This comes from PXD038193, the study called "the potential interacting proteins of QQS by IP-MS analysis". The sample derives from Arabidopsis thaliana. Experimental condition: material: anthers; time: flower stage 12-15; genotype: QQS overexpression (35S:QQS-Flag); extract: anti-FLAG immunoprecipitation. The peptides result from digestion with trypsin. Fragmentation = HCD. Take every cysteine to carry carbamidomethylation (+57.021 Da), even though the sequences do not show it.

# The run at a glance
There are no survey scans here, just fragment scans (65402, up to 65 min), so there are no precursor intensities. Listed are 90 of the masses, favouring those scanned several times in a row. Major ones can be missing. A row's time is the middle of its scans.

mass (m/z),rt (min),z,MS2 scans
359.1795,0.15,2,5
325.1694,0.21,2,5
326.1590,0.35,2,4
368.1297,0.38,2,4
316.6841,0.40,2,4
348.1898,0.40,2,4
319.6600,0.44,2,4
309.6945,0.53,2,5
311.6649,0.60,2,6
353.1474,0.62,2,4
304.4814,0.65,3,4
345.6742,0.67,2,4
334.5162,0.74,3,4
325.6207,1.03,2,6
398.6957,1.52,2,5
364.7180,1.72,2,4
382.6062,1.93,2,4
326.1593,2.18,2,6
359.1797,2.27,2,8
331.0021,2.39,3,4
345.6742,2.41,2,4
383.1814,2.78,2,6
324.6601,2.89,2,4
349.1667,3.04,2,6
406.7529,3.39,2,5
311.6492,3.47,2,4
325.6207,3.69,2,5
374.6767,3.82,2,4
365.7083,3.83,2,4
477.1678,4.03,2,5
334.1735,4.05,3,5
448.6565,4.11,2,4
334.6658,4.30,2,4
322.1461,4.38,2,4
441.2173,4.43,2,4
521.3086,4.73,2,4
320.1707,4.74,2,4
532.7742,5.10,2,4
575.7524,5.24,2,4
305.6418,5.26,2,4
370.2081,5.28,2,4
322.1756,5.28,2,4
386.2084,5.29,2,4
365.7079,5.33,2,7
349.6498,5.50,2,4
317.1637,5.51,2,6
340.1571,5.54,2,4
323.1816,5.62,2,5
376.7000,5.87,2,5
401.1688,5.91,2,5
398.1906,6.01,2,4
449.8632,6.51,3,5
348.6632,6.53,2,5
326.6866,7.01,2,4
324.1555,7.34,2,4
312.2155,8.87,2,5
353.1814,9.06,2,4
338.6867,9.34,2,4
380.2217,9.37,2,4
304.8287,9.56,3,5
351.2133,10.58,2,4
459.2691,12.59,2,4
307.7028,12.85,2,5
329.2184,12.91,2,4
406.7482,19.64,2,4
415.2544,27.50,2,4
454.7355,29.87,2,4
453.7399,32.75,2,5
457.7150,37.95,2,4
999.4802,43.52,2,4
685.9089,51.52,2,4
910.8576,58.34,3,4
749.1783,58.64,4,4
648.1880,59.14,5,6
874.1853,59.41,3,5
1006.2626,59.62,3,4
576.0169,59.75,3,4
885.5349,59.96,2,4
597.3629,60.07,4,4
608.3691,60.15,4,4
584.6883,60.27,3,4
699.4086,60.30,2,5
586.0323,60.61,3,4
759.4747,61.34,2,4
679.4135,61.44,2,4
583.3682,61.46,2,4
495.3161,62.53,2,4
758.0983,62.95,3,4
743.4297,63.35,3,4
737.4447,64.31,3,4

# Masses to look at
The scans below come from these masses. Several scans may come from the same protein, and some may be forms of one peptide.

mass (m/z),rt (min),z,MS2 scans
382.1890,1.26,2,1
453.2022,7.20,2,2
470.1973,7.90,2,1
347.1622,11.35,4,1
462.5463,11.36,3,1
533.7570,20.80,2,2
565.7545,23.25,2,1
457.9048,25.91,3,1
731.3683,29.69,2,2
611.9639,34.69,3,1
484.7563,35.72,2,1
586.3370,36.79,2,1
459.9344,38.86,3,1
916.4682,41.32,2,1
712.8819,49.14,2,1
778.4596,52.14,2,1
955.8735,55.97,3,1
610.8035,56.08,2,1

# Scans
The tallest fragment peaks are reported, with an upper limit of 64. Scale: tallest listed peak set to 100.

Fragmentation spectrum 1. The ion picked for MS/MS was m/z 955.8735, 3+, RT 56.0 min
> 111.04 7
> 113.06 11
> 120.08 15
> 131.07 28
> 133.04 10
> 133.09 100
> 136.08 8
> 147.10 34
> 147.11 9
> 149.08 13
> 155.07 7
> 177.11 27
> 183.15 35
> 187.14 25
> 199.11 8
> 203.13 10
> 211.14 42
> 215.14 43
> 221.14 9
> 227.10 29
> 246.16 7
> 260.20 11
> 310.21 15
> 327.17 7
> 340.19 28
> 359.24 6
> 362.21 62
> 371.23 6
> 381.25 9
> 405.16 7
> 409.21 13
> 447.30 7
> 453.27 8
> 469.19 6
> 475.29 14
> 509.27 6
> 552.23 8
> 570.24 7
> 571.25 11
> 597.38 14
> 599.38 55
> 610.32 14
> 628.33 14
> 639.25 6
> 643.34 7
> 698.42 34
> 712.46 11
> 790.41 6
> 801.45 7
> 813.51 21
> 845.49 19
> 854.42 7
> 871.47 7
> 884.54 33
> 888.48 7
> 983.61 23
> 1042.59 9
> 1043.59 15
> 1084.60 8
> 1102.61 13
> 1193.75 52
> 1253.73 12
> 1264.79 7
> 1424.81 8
Best candidate: TIFLPTGASLTPEICAPLVATLPLEIK, probability 99%
Annotated peaks:
y(1) +K	147.11
y(2) +I	260.20
y(5) +PLE	599.38
y(6) +L	712.46
y(7) +T	813.51
y(8) +A	884.54
y(9) +V	983.61
y(11) +PL	1193.75
y(11)++	597.38
y(12) +A	1264.79
y(13) +C	1424.81
b(2) +TI	215.14
b(3) +F	362.21
b(4) +L	475.29
b(8)	801.45
b(9) +S	888.48
b(11) +LT	1102.61
y(3)-H2O	371.23
b(11)-H2O	1084.60
a(2)	187.14
a(4)	447.30
int(PLV)	310.21
int(PTGA)	327.17
int(PEI)	340.19
int(APLV)	381.25
int(LPLE)	453.27
F immonium	120.08
C(cam) immonium	133.04

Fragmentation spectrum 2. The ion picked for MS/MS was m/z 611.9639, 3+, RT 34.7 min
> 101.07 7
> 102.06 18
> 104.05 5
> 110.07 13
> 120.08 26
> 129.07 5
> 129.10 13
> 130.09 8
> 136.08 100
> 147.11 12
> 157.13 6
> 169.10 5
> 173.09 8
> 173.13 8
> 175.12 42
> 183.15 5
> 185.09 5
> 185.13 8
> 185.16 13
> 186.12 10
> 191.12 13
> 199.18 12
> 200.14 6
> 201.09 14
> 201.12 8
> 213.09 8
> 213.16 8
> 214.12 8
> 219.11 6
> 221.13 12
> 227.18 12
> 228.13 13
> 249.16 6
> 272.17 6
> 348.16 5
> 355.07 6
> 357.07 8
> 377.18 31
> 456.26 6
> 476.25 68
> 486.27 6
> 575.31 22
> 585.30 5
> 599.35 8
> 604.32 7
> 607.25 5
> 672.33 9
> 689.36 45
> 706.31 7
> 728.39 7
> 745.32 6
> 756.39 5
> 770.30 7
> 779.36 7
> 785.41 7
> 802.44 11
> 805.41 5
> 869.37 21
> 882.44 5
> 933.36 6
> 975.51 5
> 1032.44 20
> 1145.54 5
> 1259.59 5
Best candidate: VPHNEEYYLNVVSDR, probability 99%
Annotated peaks:
y(1) +R	175.12
y(3) +SD	377.18
y(4) +V	476.25
y(5) +V	575.31
y(6) +N	689.36
y(7) +L	802.44
b(6)	706.31
b(7) +Y	869.37
b(8) +Y	1032.44
b(9) +L	1145.54
b(10) +N	1259.59
y(6)-NH3	672.33
y(7)-NH3	785.41
int(NV-CO)	186.12
int(LN-CO)	200.14
int(NV)	214.12
int(LN)	228.13
E immonium	102.06
H immonium	110.07
Y immonium	136.08

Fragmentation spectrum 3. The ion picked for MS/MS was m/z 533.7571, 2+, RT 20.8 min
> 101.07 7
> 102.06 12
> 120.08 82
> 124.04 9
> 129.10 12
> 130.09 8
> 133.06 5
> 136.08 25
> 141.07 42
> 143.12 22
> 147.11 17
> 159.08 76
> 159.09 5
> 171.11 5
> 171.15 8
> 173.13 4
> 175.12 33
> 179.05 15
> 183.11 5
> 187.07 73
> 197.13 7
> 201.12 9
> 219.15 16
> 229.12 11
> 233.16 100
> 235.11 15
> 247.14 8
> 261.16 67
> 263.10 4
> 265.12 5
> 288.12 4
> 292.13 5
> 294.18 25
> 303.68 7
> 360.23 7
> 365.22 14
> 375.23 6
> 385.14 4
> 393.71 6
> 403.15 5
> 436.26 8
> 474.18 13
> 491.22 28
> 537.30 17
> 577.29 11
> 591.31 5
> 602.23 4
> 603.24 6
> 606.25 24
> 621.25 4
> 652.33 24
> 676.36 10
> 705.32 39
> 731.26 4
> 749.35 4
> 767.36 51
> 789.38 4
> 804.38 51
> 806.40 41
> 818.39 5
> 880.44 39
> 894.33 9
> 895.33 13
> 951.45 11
Best candidate: GELDDTAAFK, probability 99%
Annotated peaks:
y(1) +K	147.11
y(2) +F	294.18
y(3) +A	365.22
y(4) +A	436.26
y(5) +T	537.30
y(6) +D	652.33
y(7) +D	767.36
y(8) +L	880.44
b(2) +GE	187.07
y(1)-H2O	129.10
y(1)-NH3	130.09
a(2)	159.08
int(DTA)	288.12
int(DDTA)	403.15
E immonium	102.06
F immonium	120.08

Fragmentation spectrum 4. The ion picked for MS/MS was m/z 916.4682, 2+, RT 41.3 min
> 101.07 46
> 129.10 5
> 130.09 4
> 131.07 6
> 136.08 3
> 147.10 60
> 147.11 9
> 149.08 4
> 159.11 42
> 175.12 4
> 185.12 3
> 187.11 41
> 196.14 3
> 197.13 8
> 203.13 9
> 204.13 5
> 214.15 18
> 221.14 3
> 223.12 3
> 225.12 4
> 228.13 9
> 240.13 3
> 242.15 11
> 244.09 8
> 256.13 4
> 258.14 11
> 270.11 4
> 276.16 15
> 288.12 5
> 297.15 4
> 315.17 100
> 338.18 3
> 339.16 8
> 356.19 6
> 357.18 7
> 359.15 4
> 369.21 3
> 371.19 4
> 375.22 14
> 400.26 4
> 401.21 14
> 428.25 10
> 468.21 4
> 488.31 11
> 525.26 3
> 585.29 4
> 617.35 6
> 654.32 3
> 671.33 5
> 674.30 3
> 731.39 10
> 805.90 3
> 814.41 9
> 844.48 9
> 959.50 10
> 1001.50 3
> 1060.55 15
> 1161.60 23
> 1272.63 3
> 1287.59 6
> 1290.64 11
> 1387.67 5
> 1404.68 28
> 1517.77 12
Best candidate: SVQINETTDLNELVEK, probability 99%
Annotated peaks:
y(1) +K	147.11
y(2) +E	276.16
y(3) +V	375.22
y(4) +L	488.31
y(5) +E	617.35
y(6) +N	731.39
y(7) +L	844.48
y(8) +D	959.50
y(9) +T	1060.55
y(10) +T	1161.60
y(11) +E	1290.64
y(12) +N	1404.68
y(13) +I	1517.77
b(2) +SV	187.11
b(3) +Q	315.17
b(4) +I	428.25
b(6) +NE	671.33
y(1)-H2O	129.10
y(1)-NH3	130.09
y(2)-H2O	258.14
y(11)-H2O	1272.63
y(12)-NH3	1387.67
y(14)-H2O++	814.41
b(3)-H2O	297.15
b(5)-NH3	525.26
a(2)	159.11
a(4)	400.26
int(QI-CO)	214.15
int(VQ)	228.13
int(QI)	242.15
int(NE)	244.09
int(INE-H2O)	339.16
int(QIN)	356.19
int(INE)	357.18
Q immonium	101.07

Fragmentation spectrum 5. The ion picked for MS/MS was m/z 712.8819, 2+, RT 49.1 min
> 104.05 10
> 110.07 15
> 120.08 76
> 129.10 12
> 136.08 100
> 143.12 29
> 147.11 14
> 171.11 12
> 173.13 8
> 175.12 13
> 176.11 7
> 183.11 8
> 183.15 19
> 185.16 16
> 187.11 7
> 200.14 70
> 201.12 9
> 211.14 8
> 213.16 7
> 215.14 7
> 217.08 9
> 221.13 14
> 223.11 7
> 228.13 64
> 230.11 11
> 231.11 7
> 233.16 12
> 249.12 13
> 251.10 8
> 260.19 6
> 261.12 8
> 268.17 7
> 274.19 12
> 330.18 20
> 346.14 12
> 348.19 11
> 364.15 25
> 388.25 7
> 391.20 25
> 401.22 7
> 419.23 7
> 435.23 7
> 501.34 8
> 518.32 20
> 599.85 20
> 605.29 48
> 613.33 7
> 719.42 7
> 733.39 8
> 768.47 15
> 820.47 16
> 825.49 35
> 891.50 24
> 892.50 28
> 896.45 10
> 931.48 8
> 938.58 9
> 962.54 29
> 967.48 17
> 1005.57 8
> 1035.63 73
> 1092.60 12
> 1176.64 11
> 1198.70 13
Best candidate: FTDVAATFNGIIR, probability 99%
Annotated peaks:
y(1) +R	175.12
y(6)	719.42
y(7) +T	820.47
y(8) +A	891.50
y(9) +A	962.54
y(11) +DV	1176.64
b(2) +FT	249.12
b(3) +D	364.15
b(6) +VAA	605.29
b(2)-H2O	231.11
b(3)-H2O	346.14
a(2)	221.13
int(AATF)	391.20
F immonium	120.08

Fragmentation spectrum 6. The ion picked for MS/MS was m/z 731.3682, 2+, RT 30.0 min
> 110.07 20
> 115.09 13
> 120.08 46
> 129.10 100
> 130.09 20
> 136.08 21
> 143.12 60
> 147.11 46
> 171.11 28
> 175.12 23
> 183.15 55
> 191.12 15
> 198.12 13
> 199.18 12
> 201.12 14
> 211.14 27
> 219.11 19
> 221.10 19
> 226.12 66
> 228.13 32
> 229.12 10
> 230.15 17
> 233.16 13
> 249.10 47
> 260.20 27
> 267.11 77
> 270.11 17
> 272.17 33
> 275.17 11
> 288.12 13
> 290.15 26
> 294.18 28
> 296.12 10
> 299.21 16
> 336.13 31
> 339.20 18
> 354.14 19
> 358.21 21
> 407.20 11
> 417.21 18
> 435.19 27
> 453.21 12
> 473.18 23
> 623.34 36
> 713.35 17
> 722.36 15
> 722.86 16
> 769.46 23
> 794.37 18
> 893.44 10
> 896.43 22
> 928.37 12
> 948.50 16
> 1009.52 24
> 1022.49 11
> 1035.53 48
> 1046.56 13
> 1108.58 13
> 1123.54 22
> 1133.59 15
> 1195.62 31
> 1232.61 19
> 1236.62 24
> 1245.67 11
Best candidate: EHSVIDASETVFK, probability 99%
Annotated peaks:
y(1) +K	147.11
y(2) +F	294.18
y(5) +ETV	623.34
y(8) +DAS	896.43
y(9) +I	1009.52
y(10) +V	1108.58
y(11) +S	1195.62
b(2) +EH	267.11
b(3) +S	354.14
b(4) +V	453.21
y(1)-H2O	129.10
y(1)-NH3	130.09
b(2)-H2O	249.10
b(3)-H2O	336.13
b(4)-H2O	435.19
p-H2O++	722.36
int(ASE-H2O)	270.11
int(ASE)	288.12
H immonium	110.07
F immonium	120.08
p-H2O++ isotope	722.86

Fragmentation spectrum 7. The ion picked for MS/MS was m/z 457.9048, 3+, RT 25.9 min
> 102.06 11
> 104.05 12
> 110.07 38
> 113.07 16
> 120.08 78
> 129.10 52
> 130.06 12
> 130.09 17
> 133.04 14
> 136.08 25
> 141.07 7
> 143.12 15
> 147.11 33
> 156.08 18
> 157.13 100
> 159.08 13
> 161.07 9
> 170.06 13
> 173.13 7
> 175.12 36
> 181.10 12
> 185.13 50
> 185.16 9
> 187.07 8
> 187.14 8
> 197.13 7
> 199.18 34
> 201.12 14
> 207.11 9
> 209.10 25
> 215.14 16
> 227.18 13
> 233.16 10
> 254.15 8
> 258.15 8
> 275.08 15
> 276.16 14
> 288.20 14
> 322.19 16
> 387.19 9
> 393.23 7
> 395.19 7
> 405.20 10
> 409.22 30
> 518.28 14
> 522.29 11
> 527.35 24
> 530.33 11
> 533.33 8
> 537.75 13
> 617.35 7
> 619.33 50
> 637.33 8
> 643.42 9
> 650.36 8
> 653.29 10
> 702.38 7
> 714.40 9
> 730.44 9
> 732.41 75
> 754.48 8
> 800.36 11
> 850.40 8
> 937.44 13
Best candidate: LLAHANDDLSFR, probability 99%
Annotated peaks:
y(1) +R	175.12
y(2) +F	322.19
y(3) +S	409.22
y(5) +DL	637.33
y(8) +AND	937.44
y(9)++ +H	537.75
b(2) +LL	227.18
b(8)	850.40
y(5)-H2O	619.33
a(2)	199.18
int(LAHA)	393.23
H immonium	110.07
F immonium	120.08

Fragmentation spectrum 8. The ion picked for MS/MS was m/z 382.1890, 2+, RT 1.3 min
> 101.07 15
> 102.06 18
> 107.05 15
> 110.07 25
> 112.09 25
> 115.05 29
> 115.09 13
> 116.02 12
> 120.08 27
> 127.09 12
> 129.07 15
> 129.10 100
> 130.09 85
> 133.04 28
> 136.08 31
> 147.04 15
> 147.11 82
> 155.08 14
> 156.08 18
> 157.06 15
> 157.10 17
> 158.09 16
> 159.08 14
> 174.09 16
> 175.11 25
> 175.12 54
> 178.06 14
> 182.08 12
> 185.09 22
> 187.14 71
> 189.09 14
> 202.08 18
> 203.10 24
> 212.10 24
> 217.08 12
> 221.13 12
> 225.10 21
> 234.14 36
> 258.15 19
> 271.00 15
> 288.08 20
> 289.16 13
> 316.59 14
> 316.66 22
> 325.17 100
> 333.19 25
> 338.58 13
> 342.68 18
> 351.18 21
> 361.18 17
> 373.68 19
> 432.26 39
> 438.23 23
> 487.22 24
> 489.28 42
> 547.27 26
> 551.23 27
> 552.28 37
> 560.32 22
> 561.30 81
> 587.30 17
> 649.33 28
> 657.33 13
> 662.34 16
Best candidate: GGPNYQK, probability 90%
Annotated peaks:
y(1) +K	147.11
y(3) +YQ	438.23
y(4) +N	552.28
y(5) +P	649.33
y(5)++	325.17
b(2) +GG	115.05
b(3) +P	212.10
y(1)-H2O	129.10
y(1)-NH3	130.09
y(2)-NH3	258.15
y(5)-NH3++	316.66
Q immonium	101.07
Y immonium	136.08

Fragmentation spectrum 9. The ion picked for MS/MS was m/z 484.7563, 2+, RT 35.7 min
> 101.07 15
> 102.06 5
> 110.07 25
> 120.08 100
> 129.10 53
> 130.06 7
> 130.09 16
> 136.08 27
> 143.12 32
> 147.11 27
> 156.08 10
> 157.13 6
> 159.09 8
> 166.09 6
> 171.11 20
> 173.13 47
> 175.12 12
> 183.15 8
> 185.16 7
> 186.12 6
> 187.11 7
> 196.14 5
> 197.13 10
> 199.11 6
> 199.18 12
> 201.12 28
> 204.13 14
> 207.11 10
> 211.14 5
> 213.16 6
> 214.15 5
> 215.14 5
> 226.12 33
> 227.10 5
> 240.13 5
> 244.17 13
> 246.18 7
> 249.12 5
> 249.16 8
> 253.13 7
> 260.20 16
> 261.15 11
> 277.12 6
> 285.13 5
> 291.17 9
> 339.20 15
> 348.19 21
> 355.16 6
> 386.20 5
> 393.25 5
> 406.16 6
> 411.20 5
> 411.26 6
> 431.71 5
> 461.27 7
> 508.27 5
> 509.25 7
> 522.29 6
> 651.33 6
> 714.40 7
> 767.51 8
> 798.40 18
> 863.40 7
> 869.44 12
Best candidate: VAFEEFVK, probability 99%
Annotated peaks:
y(1) +K	147.11
y(2) +V	246.18
y(3) +F	393.25
y(4) +E	522.29
y(5) +E	651.33
y(6) +F	798.40
y(7) +A	869.44
b(2) +VA	171.11
y(1)-H2O	129.10
y(1)-NH3	130.09
a(2)	143.12
int(FEE)	406.16
E immonium	102.06
F immonium	120.08

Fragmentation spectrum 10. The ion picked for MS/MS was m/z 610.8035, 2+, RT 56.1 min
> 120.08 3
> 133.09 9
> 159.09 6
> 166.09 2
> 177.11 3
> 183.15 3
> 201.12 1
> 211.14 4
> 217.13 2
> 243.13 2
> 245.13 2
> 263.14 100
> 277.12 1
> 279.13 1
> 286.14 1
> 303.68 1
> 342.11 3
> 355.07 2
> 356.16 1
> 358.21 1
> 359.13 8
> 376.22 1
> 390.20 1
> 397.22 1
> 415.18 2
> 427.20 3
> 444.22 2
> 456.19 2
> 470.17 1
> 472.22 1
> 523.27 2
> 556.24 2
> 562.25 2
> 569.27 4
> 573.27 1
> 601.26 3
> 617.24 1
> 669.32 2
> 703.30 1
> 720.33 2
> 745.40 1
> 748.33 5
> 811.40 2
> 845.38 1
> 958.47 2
Best candidate: WGDIEFPLPF, probability 99%
Annotated peaks:
y(1) +F	166.09
y(2) +P	263.14
y(3) +L	376.22
b(3) +WGD	359.13
b(4) +I	472.22
b(5) +E	601.26
b(6) +F	748.33
b(7) +P	845.38
b(8) +L	958.47
y(2)-H2O	245.13
y(3)-H2O	358.21
a(4)	444.22
a(5)	573.27
a(6)	720.33
int(PL-CO)	183.15
int(PL)	211.14
int(IE)	243.13
int(EF)	277.12
int(GDI)	286.14
int(IEF)	390.20
int(GDIE)	415.18
F immonium	120.08
W immonium	159.09

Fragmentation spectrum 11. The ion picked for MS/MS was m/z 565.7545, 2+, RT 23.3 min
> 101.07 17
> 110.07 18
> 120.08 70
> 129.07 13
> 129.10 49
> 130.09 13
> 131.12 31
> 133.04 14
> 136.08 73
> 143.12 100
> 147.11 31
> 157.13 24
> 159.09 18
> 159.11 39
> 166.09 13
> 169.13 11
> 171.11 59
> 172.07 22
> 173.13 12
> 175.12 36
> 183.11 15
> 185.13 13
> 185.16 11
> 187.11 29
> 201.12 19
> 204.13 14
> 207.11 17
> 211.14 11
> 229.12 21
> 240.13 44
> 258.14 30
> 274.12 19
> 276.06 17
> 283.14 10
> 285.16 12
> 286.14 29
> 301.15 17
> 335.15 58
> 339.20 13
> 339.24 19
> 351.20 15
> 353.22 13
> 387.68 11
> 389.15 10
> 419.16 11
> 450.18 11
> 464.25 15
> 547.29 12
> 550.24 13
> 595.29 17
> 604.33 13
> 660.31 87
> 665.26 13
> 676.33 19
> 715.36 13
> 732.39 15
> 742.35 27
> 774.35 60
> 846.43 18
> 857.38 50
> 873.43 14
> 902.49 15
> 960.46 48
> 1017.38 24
Best candidate: ICDFMTTSR, probability 80% or something unlisted, probability 20%
Annotated peaks:
y(1) +R	175.12
y(4) +TTS	464.25
y(5) +M	595.29
y(6) +F	742.35
y(7) +D	857.38
b(2) +IC	274.12
b(3) +D	389.15
F immonium	120.08
C(cam) immonium	133.04

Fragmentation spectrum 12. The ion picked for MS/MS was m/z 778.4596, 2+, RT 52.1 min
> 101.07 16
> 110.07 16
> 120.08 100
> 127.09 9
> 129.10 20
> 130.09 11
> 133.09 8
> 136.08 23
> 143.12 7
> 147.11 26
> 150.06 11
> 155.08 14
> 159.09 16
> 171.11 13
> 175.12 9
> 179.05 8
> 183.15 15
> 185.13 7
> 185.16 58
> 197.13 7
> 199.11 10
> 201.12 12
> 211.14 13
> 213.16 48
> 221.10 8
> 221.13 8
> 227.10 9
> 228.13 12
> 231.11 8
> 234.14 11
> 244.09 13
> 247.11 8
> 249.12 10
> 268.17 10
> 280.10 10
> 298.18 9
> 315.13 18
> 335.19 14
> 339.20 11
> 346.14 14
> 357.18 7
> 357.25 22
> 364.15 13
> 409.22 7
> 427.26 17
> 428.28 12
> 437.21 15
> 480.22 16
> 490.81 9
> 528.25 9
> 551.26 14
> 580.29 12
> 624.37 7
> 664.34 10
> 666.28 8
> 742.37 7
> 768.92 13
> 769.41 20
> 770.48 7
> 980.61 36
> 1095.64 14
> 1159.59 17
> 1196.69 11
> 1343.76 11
Best candidate: LVFTDPIQTLAPIK, probability 99%
Annotated peaks:
y(1) +K	147.11
y(3) +PI	357.25
y(4) +A	428.28
y(7) +QTL	770.48
y(9) +PI	980.61
y(9)++	490.81
y(10) +D	1095.64
y(11) +T	1196.69
y(12) +F	1343.76
b(2) +LV	213.16
y(1)-H2O	129.10
y(1)-NH3	130.09
a(2)	185.16
int(PIQ)	339.20
int(FTD-H2O)	346.14
int(FTD)	364.15
int(PIQTLA)	624.37
Q immonium	101.07
F immonium	120.08

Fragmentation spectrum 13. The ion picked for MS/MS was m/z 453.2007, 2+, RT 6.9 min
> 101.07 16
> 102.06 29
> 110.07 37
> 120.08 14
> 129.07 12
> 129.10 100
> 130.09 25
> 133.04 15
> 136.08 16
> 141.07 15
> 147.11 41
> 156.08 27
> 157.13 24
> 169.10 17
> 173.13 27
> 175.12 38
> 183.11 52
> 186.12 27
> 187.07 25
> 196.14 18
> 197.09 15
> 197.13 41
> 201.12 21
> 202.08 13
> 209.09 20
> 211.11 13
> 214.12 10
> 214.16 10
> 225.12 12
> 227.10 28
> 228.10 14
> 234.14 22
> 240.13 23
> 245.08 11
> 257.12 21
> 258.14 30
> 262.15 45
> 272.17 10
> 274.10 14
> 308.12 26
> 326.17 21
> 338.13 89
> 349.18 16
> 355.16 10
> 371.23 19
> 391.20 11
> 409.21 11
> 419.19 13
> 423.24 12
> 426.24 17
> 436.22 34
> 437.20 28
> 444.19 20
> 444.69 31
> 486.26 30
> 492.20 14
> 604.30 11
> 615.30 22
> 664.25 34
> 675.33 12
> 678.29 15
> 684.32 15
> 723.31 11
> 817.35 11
Best candidate: QLGDDDSR, probability 90%
Annotated peaks:
y(1) +R	175.12
y(2) +S	262.15
y(4) +DD	492.20
y(6) +GD	664.25
b(2)-NH3	225.12
a(1)	101.07
a(2)	214.16
p-H2O++	444.19
p-NH3++	444.69

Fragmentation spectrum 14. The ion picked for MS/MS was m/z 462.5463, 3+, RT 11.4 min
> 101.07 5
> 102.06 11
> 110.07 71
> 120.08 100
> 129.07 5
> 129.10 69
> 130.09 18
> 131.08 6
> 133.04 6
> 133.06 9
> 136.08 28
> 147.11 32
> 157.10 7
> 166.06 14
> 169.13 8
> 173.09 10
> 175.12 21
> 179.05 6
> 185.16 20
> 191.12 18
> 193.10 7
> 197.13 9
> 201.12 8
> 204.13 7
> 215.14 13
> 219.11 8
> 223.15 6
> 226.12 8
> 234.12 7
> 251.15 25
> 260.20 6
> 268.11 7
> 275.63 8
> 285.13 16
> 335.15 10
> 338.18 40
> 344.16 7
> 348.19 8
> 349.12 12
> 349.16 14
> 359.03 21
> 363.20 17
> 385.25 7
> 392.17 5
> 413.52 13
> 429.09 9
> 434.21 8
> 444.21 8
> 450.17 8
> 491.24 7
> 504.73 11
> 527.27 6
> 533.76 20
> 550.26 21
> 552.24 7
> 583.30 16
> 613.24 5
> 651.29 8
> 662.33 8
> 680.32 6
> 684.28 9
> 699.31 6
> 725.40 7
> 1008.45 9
Best candidate: FHEEGVHPDYR, probability 99%
Annotated peaks:
y(1) +R	175.12
y(2) +Y	338.18
y(4) +PD	550.26
y(4)++	275.63
y(5)++ +H	344.16
y(10)+++	413.52
b(2) +FH	285.13
b(6)	699.31
E immonium	102.06
H immonium	110.07
F immonium	120.08
Y immonium	136.08

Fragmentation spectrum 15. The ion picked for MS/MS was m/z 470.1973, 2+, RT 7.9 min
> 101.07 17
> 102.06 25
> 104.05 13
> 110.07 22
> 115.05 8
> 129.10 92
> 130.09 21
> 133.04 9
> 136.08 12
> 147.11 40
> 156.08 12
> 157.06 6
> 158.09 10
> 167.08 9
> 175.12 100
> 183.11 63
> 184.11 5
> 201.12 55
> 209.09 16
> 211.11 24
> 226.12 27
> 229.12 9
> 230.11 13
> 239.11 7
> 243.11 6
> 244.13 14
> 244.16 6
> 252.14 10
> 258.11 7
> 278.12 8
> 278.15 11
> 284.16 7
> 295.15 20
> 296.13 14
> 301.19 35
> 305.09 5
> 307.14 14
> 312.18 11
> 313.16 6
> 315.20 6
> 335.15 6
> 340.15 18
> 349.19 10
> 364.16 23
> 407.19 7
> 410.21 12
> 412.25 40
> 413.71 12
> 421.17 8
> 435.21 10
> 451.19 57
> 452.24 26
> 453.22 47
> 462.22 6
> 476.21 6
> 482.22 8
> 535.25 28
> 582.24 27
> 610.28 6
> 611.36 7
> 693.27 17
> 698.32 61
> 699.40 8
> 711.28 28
Best candidate: EVEMSGCK, probability 99%
Annotated peaks:
y(1) +K	147.11
y(2) +C	307.14
y(3) +G	364.16
y(4) +S	451.19
y(5) +M	582.24
y(6) +E	711.28
b(2) +EV	229.12
y(1)-H2O	129.10
y(1)-NH3	130.09
y(6)-H2O	693.27
b(2)-H2O	211.11
b(3)-H2O	340.15
a(1)	102.06
a(2)	201.12
int(SGC)	305.09
M immonium	104.05
C(cam) immonium	133.04

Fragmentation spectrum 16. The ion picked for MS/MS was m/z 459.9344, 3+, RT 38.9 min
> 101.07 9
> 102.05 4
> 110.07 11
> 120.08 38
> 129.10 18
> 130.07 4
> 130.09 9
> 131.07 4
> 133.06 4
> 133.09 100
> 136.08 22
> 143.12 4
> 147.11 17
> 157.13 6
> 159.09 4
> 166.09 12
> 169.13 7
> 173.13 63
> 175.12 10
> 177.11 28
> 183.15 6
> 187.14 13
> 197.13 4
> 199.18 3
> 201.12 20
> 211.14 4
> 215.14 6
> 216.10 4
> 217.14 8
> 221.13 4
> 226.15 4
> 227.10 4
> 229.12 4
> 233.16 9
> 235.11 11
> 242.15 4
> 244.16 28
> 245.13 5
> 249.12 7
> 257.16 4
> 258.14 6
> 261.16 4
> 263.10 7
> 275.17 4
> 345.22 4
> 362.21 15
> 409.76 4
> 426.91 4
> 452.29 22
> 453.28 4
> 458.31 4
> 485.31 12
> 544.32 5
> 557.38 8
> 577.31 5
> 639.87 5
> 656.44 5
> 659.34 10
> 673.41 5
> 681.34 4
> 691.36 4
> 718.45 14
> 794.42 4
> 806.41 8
Best candidate: VPFEHGLLPIQK, probability 99%
Annotated peaks:
y(1) +K	147.11
y(2) +Q	275.17
y(4) +PI	485.31
y(8)++	453.28
y(11)++ +PFE	639.87
y(11)+++	426.91
b(2) +VP	197.13
y(1)-H2O	129.10
y(1)-NH3	130.09
y(2)-H2O	257.16
y(2)-NH3	258.14
a(2)	169.13
Q immonium	101.07
E immonium	102.05
H immonium	110.07
F immonium	120.08

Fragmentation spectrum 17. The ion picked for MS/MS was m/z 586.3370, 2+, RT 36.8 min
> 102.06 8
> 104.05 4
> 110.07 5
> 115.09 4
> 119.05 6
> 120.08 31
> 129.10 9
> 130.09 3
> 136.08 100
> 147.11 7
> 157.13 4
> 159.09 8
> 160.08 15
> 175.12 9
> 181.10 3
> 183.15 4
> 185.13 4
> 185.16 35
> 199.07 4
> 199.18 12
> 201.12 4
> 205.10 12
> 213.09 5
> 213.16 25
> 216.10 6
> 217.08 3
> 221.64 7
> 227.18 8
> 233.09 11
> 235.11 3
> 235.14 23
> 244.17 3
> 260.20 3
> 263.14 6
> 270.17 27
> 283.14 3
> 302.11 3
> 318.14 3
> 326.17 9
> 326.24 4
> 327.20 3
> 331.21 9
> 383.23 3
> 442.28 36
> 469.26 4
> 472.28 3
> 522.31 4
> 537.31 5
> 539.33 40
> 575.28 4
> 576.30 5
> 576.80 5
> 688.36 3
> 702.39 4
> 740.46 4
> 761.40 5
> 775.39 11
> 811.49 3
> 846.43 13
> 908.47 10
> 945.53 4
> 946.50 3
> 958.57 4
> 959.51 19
Best candidate: VILASLEDGVR, probability 99%
Annotated peaks:
y(1) +R	175.12
y(3) +GV	331.21
y(5) +ED	575.28
y(6) +L	688.36
y(7) +S	775.39
y(8) +A	846.43
y(9) +L	959.51
b(2) +VI	213.16
b(3) +L	326.24
a(2)	185.16
E immonium	102.06

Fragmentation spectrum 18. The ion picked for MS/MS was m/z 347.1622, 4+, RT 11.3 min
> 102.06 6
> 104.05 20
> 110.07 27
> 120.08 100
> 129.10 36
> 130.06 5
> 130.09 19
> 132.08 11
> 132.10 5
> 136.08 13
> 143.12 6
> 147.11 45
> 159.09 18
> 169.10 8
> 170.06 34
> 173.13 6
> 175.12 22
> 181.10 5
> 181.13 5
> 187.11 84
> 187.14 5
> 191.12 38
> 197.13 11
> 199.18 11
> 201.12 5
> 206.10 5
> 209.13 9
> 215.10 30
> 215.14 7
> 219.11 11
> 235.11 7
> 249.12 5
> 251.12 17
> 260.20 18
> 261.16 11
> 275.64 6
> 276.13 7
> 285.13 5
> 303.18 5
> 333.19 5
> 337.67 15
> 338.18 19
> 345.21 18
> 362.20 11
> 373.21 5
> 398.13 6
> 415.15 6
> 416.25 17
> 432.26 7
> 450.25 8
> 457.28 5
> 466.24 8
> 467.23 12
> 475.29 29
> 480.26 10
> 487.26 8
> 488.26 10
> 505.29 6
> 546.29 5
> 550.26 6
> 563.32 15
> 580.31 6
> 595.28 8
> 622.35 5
The same neutral mass as scan 14, in a different charge state and at about the same time. Shared peaks include that scan's b(2), y(1), y(2), y(4) and y(4)++.
Best candidate: FHEEGVHPDYR, probability 90%
Annotated peaks:
y(1) +R	175.12
y(2) +Y	338.18
y(4) +PD	550.26
y(4)++	275.64
b(2) +FH	285.13
E immonium	102.06
H immonium	110.07
F immonium	120.08
Y immonium	136.08

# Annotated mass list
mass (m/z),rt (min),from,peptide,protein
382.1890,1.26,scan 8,GGPNYQK,ACLA-1 (or a close relative)
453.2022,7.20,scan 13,QLGDDDSR,FMT
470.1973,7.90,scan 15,EVEMSGCK,ACLA-1 (or a close relative)
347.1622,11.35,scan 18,FHEEGVHPDYR,SEC23D
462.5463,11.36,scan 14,FHEEGVHPDYR,SEC23D
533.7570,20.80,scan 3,GELDDTAAFK,ACLA-1 (or a close relative)
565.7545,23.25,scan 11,ICDFMTTSR (uncertain),"Uncharacterized protein (A0A654EBN1), if the peptide is right"
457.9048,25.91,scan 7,LLAHANDDLSFR,Uncharacterized protein (A0A654EBN1)
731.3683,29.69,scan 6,EHSVIDASETVFK,FMT
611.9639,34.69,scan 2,VPHNEEYYLNVVSDR,ACLA-1
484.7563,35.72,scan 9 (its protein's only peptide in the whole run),VAFEEFVK,Uncharacterized protein (Q9LV86) (rests on one peptide)
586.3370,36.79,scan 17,VILASLEDGVR,SEC23D
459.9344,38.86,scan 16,VPFEHGLLPIQK,TBCC domain-containing protein 1 (A0A7G2ED75)
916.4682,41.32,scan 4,SVQINETTDLNELVEK,ACLA-1
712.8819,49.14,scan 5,FTDVAATFNGIIR,ACLA-1 (or a close relative)
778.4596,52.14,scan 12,LVFTDPIQTLAPIK,TBCC domain-containing protein 1 (A0A7G2ED75)
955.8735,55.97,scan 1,TIFLPTGASLTPEICAPLVATLPLEIK,ACLA-1
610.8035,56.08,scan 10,WGDIEFPLPF,ACLA-1 (or a close relative)

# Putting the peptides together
- Scans 1, 2, 3, 4, 5, 8, 10 and 15: 8 peptides of ATP-citrate synthase alpha chain protein 1 (ACLA-1, Q9SGY2). These scans cover residues 31-46, 92-99, 111-125, 149-175, 216-225, 230-239, 344-356 and 377-383 of its 423 residues. 5 of the peptides could also come from a close relative.
- Scans 6 and 13: 2 peptides of Clustered mitochondria protein (FMT, F4J5S1). These scans cover residues 625-637 and 1226-1233 of its 1407 residues.
- Scans 12 and 16: 2 peptides of TBCC domain-containing protein 1 (AT9943_LOCUS9212, A0A7G2ED75). These scans cover residues 29-54 of its 575 residues.
- Scans 14, 17 and 18: 2 peptides of Protein transport protein SEC23 D (SEC23D, Q9ZQH3). These scans cover residues 511-521 and 586-596 of its 745 residues.